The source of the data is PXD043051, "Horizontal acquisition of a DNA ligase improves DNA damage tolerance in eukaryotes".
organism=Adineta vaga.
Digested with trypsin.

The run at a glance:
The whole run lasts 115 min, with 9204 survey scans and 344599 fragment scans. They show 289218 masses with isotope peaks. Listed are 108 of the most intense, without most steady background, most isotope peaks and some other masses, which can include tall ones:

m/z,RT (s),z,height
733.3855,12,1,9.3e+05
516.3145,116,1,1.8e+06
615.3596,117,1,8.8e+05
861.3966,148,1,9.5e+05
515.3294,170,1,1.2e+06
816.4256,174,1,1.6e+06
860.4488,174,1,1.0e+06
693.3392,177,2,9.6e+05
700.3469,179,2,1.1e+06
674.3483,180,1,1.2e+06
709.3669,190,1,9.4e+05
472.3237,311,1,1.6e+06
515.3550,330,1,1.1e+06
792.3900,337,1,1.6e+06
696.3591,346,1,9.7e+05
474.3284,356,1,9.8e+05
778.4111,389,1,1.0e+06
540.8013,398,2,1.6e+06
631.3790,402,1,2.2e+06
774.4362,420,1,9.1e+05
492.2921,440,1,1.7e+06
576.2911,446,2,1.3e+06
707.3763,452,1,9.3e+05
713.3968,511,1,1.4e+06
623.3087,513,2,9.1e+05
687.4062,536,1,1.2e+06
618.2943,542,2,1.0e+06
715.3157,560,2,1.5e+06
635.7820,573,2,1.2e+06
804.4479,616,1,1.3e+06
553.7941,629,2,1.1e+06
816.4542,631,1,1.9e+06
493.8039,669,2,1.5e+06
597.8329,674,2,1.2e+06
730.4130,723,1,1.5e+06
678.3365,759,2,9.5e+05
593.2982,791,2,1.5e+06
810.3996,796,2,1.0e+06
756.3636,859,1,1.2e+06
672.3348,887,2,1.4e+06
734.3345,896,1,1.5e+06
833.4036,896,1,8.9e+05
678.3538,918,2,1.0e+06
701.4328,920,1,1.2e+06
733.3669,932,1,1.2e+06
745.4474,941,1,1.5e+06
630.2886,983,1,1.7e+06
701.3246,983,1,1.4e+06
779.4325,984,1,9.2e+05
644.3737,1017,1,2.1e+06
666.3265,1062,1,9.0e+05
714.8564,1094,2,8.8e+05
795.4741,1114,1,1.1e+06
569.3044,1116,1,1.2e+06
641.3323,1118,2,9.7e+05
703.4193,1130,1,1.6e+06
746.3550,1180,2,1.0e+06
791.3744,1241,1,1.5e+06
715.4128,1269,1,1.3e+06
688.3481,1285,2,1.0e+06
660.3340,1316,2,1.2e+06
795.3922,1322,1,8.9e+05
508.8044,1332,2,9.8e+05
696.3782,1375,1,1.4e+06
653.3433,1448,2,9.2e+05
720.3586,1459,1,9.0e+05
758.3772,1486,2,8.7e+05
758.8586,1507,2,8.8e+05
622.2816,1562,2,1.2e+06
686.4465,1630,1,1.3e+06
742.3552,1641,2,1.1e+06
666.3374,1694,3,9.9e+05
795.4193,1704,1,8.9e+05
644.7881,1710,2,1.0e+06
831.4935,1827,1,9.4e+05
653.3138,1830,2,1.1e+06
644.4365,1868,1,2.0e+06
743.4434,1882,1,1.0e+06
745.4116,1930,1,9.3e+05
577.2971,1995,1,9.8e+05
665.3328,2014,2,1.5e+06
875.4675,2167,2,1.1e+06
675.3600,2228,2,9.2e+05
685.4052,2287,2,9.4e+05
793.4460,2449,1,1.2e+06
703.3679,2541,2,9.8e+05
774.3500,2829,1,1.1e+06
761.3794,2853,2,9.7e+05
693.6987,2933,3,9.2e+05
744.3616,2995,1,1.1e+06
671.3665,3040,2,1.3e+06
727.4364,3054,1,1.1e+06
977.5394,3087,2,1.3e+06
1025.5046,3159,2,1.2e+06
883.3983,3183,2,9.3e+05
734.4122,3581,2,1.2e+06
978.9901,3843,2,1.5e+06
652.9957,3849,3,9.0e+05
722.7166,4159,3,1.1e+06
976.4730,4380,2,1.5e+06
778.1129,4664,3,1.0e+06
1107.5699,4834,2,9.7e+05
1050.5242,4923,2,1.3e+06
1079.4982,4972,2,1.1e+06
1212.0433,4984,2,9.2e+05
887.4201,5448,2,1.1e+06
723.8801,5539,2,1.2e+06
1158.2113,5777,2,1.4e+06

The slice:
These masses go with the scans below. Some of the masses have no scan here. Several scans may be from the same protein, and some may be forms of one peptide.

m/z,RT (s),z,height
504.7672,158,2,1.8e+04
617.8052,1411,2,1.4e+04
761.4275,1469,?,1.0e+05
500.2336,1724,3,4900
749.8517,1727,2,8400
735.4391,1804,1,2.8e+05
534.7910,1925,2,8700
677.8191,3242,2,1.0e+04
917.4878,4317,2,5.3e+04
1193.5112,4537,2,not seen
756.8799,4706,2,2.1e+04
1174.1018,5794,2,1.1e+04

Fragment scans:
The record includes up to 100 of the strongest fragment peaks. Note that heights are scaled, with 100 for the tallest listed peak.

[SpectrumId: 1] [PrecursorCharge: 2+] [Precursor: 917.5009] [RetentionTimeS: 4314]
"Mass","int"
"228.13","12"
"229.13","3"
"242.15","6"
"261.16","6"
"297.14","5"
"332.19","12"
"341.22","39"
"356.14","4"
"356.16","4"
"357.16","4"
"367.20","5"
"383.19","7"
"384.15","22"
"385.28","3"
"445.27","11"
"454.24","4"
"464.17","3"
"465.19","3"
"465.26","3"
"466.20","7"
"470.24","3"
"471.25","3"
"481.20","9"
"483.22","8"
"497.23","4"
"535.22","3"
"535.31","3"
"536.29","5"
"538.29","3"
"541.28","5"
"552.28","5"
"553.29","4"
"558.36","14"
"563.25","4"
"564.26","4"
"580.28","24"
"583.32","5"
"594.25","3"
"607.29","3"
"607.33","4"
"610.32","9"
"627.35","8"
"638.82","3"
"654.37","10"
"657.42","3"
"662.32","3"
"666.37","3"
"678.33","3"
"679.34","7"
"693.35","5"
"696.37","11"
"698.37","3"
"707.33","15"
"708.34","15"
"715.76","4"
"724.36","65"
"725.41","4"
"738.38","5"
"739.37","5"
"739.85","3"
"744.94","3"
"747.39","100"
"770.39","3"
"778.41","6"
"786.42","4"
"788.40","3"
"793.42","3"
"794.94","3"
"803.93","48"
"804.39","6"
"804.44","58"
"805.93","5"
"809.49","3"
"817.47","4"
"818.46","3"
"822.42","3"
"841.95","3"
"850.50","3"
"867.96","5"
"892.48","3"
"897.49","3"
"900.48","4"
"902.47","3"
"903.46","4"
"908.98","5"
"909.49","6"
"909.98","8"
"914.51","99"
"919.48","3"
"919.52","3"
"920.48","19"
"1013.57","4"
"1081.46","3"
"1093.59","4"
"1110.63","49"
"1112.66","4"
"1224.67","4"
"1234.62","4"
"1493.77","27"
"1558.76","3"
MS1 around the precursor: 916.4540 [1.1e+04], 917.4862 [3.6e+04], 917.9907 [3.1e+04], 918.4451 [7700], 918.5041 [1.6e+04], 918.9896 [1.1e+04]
Interpretation: VQLPDGNPVPC(cam)VLLANK
How sure: confident, 99%
Protein: Ras-related protein Rab (EDS130_LOCUS20493, A0A814PUL7, Adineta ricciae)
What each peak is: b2 = 228.13; y2 = 261.16; y3 = 332.19; b3 = 341.22; int(VPC(cam)) = 357.16; int(LPDG) = 383.19; int(PDGN) = 384.15; y4 = 445.27; int(PC(cam)VL) = 470.24; int(PDGNP) = 481.20; b5 = 553.29; y5 = 558.36; int(PDGNPV) = 580.28; int(PC(cam)VLL) = 583.32; b6 = 610.32; int(PC(cam)VLLA) = 654.37; y6 = 657.42; int(PVPC(cam)VL) = 666.37; a7 = 696.37; b7-NH3 = 707.33; b7 = 724.36; y14-H2O 2+ = 738.38; y14 2+ = 747.39; y15-H2O 2+ = 794.94; y15 2+ = 803.93; b8-NH3 = 804.39; y15 2+ isotope = 804.44; y7 = 817.47; y16 2+ = 867.96; a9 = 892.48; y8-NH3 = 897.49; b9-H2O = 902.47; b9-NH3 = 903.46; precursor-NH3 2+ = 908.98; precursor-NH3 2+ isotope = 909.49; y8 = 914.51; b9 = 920.48; y9 = 1013.57; y10-NH3 = 1093.59; y10 = 1110.63; y11 = 1224.67; y14 = 1493.77

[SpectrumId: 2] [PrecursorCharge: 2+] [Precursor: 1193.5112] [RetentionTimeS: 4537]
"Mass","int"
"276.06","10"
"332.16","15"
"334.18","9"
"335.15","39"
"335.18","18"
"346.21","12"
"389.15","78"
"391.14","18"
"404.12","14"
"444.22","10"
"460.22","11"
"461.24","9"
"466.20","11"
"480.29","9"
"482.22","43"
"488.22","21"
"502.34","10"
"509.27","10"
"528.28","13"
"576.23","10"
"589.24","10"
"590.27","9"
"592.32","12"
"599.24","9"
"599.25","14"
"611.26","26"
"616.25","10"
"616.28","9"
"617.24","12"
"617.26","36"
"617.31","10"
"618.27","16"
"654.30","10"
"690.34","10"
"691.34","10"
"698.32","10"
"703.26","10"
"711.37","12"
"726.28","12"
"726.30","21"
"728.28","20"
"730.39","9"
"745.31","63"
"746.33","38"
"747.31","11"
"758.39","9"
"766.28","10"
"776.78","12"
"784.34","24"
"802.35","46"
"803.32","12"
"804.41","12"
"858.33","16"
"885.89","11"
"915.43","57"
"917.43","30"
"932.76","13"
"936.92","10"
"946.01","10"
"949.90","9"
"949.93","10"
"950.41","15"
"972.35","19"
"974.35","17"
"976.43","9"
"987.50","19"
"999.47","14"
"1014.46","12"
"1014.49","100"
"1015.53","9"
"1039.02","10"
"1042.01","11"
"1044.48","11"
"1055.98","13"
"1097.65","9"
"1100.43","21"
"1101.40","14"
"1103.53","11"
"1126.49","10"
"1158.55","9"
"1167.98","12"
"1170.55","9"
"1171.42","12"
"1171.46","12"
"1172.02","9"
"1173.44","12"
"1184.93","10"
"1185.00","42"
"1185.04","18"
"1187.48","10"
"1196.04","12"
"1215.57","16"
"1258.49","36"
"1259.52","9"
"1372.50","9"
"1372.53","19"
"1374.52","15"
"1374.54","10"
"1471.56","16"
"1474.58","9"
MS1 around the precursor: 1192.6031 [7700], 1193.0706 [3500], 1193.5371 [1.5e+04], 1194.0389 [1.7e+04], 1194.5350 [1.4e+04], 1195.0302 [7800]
Interpretation: C(cam)DLVKEGLVNDASQMDEFC(cam)R
How sure: probable, 90%
Protein: Ras-related protein Rab (EDS130_LOCUS20493, A0A814PUL7, Adineta ricciae)
What each peak is: b2 = 276.06; y2 = 335.15; b3 = 389.15; a4 = 460.22; y3 = 482.22; b4 = 488.22; y4 = 611.26; y5 = 726.28; y13-NH3 2+ = 784.34; y15 2+ = 885.89; y16 2+ = 949.93; y17 2+ = 999.47; y18 2+ = 1055.98; precursor-NH3 2+ = 1185.00; y10 = 1258.49; y11 = 1372.53

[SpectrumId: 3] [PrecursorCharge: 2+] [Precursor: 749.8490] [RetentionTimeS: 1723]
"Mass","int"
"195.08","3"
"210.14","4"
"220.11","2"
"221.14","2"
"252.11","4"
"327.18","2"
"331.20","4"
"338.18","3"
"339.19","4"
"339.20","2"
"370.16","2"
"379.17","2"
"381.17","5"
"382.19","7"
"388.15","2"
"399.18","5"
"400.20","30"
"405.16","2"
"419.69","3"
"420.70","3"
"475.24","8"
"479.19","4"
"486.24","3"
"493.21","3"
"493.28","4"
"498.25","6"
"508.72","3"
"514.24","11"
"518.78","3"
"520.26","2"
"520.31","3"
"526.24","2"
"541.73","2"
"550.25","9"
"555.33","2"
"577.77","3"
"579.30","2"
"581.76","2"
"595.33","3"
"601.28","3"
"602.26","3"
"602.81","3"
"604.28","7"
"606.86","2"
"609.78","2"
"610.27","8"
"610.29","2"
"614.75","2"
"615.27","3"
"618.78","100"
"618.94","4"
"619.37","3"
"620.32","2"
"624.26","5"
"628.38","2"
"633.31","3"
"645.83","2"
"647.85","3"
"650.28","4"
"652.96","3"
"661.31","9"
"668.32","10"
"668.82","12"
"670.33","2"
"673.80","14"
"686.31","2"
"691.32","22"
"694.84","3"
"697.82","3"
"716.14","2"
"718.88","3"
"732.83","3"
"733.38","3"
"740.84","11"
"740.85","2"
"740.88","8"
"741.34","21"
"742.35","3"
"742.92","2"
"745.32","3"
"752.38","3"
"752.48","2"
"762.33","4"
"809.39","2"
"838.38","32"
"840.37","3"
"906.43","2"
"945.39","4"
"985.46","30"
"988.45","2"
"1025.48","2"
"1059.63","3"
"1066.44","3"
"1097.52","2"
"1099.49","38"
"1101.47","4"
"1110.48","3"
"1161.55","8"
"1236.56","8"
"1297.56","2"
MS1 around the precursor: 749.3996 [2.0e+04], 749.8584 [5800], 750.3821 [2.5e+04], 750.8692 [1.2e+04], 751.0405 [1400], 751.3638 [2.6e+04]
Interpretation: YVHNFFSEHYR
How sure: confident, 99%
Protein: Ras-related protein Rab (EDS130_LOCUS20493, A0A814PUL7, Adineta ricciae)
What each peak is: int(HN) = 252.11; y2 = 338.18; b3-H2O = 382.19; int(HNF) = 399.18; b3 = 400.20; y6 2+ = 419.69; y3 = 475.24; int(VHNF) = 498.25; b4 = 514.24; y8-NH3 2+ = 541.73; y8 2+ = 550.25; y4 = 604.28; y9-H2O 2+ = 609.78; y9-NH3 2+ = 610.27; y9 2+ = 618.78; b5 = 661.31; y10 2+ = 668.32; y10 2+ isotope = 668.82; y5 = 691.32; precursor-H2O 2+ = 740.84; precursor-NH3 2+ = 741.34; y6 = 838.38; y7 = 985.46; y8 = 1099.49; y9 = 1236.56

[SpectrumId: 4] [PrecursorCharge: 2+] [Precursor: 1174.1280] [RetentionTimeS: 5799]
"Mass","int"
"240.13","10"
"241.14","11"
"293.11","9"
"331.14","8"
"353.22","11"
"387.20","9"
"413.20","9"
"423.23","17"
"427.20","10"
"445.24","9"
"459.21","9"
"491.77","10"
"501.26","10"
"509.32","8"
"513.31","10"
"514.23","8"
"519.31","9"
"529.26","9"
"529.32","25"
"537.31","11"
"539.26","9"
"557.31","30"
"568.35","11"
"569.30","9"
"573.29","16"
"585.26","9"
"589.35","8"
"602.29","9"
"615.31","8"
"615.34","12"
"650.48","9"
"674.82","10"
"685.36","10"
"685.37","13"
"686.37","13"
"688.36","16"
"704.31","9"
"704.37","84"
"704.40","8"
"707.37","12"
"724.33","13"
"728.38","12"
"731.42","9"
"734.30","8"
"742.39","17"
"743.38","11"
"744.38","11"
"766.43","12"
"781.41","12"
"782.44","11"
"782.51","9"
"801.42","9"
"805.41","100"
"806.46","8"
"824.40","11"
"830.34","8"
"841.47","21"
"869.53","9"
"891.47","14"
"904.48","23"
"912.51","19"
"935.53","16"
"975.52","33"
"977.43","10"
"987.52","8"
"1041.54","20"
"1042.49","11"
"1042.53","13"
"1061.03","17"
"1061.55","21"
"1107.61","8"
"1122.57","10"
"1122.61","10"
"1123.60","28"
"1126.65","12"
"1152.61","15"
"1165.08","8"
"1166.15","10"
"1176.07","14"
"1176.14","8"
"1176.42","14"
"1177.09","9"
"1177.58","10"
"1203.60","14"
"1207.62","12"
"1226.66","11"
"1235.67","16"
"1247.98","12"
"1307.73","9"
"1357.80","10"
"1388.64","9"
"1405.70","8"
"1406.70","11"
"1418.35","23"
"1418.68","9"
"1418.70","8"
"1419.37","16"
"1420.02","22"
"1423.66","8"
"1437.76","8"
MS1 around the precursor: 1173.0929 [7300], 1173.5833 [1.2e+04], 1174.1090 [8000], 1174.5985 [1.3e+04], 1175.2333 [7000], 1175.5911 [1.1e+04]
Interpretation: LLC(cam)GLGAGLAEAVFAVTPMETVK
How sure: probable, 90%
Protein: Citrate transport protein (EDS130_LOCUS31972, A0A815FV98, Adineta ricciae)
What each peak is: int(LC(cam)G) = 331.14; b3 = 387.20; a5 = 529.32; b5 = 557.31; b7 = 685.37; y6 = 704.37; b8 = 742.39; y7 = 805.41; y8 = 904.48; y9 = 975.52; y21 2+ = 1061.03; y10 = 1122.57

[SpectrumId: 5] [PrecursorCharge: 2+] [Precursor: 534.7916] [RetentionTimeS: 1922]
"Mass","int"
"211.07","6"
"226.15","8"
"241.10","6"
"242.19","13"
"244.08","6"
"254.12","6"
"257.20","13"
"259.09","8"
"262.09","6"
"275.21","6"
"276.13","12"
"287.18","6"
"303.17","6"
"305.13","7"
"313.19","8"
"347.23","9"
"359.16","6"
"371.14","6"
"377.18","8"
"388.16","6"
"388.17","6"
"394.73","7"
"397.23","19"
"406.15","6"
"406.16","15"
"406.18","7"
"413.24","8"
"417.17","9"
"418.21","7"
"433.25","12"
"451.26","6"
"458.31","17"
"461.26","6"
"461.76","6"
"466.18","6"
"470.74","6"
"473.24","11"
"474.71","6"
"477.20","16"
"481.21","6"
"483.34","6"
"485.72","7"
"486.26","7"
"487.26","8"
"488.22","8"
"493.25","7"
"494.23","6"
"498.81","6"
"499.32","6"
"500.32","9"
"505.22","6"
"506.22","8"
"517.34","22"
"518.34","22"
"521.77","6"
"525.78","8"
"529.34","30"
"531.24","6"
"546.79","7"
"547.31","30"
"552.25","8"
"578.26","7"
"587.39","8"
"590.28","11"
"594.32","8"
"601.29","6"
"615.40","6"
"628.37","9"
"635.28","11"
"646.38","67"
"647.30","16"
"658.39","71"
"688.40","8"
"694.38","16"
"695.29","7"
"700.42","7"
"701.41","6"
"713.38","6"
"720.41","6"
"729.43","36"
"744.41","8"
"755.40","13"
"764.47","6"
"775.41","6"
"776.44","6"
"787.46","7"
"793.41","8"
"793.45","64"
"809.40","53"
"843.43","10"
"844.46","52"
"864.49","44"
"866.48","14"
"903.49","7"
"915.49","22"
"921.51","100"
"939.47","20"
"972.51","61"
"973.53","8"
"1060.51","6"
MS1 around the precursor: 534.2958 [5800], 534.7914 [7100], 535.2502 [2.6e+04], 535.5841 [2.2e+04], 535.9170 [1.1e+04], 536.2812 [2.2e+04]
Interpretation: FGAFEELKK
How sure: confident, 99%
Protein: Citrate transport protein (EDS130_LOCUS31972, A0A815FV98, Adineta ricciae)
What each peak is: y2-H2O = 257.20; y2 = 275.21; b3 = 276.13; y6 2+ = 397.23; int(FEE) = 406.16; y8 2+ = 461.26; y8 2+ isotope = 461.76; int(AFEE) = 477.20; y4-H2O = 499.32; y4 = 517.34; precursor-H2O 2+ = 525.78; b5 = 552.25; y5-H2O = 628.37; y5 = 646.38; y6 = 793.45; y7 = 864.49; y8-H2O = 903.49; y8 = 921.51

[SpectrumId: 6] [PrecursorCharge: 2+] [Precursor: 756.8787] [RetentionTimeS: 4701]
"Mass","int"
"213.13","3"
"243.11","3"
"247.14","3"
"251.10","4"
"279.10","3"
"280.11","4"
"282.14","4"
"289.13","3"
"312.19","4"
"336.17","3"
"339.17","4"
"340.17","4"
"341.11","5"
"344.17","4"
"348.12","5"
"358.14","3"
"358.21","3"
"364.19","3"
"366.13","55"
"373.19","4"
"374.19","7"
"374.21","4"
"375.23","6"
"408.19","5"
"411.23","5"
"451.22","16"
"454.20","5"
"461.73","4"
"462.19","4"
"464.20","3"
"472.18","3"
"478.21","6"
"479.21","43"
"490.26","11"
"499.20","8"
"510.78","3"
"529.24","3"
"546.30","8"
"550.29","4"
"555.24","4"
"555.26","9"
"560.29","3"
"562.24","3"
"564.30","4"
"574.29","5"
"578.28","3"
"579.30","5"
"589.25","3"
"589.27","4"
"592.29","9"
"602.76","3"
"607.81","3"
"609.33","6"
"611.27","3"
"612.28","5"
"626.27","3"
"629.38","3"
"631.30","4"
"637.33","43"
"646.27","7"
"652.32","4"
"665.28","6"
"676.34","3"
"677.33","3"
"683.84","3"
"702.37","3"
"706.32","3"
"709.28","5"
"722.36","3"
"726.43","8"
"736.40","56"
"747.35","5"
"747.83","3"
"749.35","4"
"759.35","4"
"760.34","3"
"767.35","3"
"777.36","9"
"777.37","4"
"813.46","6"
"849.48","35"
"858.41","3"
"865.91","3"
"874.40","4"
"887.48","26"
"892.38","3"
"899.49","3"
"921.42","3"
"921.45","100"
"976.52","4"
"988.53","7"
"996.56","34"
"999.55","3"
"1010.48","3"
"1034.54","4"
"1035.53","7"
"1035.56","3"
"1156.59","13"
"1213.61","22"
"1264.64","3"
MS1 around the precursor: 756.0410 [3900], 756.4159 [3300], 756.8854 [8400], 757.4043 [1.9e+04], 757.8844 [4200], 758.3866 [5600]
Interpretation: EAVGC(cam)FIVFDVTR
How sure: confident, 99%
Protein: Ras-related protein Rab (EDS130_LOCUS20493, A0A814PUL7, Adineta ricciae)
What each peak is: b3-H2O = 282.14; b4-H2O = 339.17; y3-NH3 = 358.21; y3 = 375.23; int(VGC(cam)F) = 464.20; int(GC(cam)FI) = 478.21; y4 = 490.26; b5-H2O = 499.20; y5 = 637.33; b6-H2O = 646.27; y12-NH3 2+ = 683.84; y6 = 736.40; b7-H2O = 759.35; b7 = 777.36; y7 = 849.48; b8-H2O = 858.41; y8 = 996.56; y9 = 1156.59; y10 = 1213.61

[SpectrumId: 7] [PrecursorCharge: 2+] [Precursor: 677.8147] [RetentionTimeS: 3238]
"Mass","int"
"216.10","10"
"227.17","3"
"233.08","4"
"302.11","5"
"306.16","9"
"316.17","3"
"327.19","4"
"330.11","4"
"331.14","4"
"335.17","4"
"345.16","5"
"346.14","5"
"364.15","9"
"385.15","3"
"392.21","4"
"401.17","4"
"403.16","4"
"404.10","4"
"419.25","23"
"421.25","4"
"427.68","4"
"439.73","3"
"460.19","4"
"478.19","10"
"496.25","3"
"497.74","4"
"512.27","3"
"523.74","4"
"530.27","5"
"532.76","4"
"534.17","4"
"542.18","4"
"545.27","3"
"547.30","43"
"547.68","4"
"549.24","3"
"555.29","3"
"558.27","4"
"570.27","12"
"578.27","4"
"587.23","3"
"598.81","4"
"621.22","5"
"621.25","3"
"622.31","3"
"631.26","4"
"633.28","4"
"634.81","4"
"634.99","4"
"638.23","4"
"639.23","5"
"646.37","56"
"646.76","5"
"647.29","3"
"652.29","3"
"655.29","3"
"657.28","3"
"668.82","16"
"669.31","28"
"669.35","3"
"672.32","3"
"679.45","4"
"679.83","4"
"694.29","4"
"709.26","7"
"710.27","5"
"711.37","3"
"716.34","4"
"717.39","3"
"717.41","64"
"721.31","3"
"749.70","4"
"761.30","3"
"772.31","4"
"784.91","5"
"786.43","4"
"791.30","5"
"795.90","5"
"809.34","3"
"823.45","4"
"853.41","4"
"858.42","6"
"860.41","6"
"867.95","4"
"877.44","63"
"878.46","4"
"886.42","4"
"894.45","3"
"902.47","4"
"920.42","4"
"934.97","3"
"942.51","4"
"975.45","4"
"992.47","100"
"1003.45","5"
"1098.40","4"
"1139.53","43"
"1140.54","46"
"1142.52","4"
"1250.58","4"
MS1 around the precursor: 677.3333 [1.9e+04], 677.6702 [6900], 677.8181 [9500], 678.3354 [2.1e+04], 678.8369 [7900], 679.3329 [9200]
Interpretation: NTFDC(cam)AVQIMR
How sure: confident, 99%
Protein: Citrate transport protein (EDS130_LOCUS31972, A0A815FV98, Adineta ricciae)
What each peak is: b2 = 216.10; y2 = 306.16; int(C(cam)AV) = 331.14; a3 = 335.17; b3-H2O = 345.16; b3-NH3 = 346.14; int(TFD) = 364.15; y3 = 419.25; b4-H2O = 460.19; b4 = 478.19; y4-NH3 = 530.27; y4 = 547.30; y9 2+ = 570.27; b5 = 638.23; y5 = 646.37; precursor-H2O 2+ = 668.82; precursor-NH3 2+ = 669.31; b6 = 709.26; y6 = 717.41; b7-NH3 = 791.30; y7-NH3 = 860.41; y7 = 877.44; y8-NH3 = 975.45; y8 = 992.47; y9 = 1139.53; y9 isotope = 1140.54

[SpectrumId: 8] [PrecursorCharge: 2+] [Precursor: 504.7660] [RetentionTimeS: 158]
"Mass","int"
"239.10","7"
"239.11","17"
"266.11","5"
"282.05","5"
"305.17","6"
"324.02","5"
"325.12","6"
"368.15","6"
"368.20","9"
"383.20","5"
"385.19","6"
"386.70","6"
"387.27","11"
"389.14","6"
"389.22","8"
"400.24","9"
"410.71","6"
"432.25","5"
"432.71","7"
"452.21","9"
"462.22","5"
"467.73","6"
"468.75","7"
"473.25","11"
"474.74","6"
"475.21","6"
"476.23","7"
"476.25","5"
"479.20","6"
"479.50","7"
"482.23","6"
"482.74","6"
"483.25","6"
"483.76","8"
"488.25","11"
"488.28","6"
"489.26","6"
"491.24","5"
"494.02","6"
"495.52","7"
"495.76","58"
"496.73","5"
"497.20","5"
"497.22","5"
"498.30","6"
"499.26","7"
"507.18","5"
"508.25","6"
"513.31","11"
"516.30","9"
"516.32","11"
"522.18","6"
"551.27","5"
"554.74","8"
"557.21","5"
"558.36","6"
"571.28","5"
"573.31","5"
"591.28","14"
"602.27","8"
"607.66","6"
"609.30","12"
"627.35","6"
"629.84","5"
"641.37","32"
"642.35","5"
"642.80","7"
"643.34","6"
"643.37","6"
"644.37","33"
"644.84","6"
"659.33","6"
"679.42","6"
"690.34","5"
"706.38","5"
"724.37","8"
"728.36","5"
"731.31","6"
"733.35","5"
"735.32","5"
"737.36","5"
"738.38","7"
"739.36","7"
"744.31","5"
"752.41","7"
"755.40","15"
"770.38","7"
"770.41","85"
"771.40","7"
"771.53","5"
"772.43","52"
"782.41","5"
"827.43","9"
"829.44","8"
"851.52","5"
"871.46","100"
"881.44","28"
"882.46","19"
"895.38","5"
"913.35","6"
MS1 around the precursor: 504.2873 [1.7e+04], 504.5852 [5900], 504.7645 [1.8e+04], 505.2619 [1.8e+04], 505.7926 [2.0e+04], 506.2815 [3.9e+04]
Interpretation: HTEQLQPR
How sure: likely, 65%
Other candidates: HTEQIQPR (unlikely, 30%)
Protein: Ras-related protein Rab (EDS130_LOCUS20493, A0A814PUL7, Adineta ricciae)
What each peak is for the first candidate: b2 = 239.11; b3 = 368.15; y3-NH3 = 383.20; y3 = 400.24; precursor-H2O 2+ = 495.76; y4 = 513.31; b5-H2O = 591.28; b5 = 609.30; y5 = 641.37; b6 = 737.36; y6-H2O = 752.41; y6 = 770.41; y7 = 871.46

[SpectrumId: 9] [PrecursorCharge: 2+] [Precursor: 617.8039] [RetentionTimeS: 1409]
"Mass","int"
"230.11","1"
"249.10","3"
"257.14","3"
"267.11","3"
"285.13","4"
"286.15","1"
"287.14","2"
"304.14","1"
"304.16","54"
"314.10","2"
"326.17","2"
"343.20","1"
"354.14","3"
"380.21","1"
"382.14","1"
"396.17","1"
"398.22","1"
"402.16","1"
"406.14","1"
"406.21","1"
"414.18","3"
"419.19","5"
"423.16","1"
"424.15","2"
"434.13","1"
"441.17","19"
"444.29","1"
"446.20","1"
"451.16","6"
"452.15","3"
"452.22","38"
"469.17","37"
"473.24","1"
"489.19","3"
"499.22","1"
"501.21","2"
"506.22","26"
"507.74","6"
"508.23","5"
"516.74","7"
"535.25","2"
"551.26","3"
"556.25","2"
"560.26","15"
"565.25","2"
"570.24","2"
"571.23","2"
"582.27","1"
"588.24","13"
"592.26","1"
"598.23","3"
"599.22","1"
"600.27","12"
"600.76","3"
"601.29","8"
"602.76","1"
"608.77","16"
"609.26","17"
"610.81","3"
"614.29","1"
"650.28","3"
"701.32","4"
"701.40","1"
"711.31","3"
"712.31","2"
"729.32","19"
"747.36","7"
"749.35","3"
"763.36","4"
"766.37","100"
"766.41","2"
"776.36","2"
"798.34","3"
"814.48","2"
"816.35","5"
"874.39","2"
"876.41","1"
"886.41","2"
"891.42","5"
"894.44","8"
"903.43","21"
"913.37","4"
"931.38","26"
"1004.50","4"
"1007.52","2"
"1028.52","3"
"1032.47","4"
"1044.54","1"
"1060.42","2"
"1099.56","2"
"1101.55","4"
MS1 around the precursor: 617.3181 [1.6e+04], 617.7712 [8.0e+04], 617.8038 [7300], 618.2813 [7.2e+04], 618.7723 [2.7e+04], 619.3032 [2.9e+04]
Interpretation: TQLQLDEGSSR at M+1
How sure: possible, 45%
Other candidates: TQ(deam)LQLDEGSSR (unlikely, 10%)
Protein: Citrate transport protein (EDS130_LOCUS31972, A0A815FV98, Adineta ricciae), if the peptide is right
What each peak is for the first candidate: b2 = 230.11; b3-NH3 = 326.17; b3 = 343.20; y4 = 406.21; y5 = 535.25; y6 = 650.28; y7 = 763.36; y8-NH3 = 874.39; y8 = 891.42; y9 = 1004.50

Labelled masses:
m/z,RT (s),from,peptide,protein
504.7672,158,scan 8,HTEQLQPR (I or L uncertain),Ras-related protein Rab (A0A814PUL7)
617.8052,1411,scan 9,TQLQLDEGSSR at M+1 (only a guess),"Citrate transport protein (A0A815FV98), if the peptide is right"
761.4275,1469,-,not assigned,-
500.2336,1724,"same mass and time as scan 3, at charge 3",YVHNFFSEHYR,Ras-related protein Rab (A0A814PUL7)
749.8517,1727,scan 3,YVHNFFSEHYR,Ras-related protein Rab (A0A814PUL7)
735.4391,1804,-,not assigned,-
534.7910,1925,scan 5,FGAFEELKK,Citrate transport protein (A0A815FV98)
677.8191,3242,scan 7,NTFDC(cam)AVQIMR,Citrate transport protein (A0A815FV98)
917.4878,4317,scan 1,VQLPDGNPVPC(cam)VLLANK,Ras-related protein Rab (A0A814PUL7)
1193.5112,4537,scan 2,C(cam)DLVKEGLVNDASQMDEFC(cam)R,Ras-related protein Rab (A0A814PUL7)
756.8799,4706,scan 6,EAVGC(cam)FIVFDVTR,Ras-related protein Rab (A0A814PUL7)
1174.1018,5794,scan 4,LLC(cam)GLGAGLAEAVFAVTPMETVK,Citrate transport protein (A0A815FV98)

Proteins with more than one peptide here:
- Scans 1, 2, 3, 6 and 8: 5 peptides of Ras-related protein Rab (EDS130_LOCUS20493, A0A814PUL7, Adineta ricciae). These scans cover residues 39-49, 111-123, 141-177 and 209-216 of its 254 residues.
- Scans 4, 5 and 7: 3 peptides of Citrate transport protein (EDS130_LOCUS31972, A0A815FV98, Adineta ricciae). These scans cover residues 102-110, 125-147 and 261-271 of its 314 residues. Scan 9 may belong here too.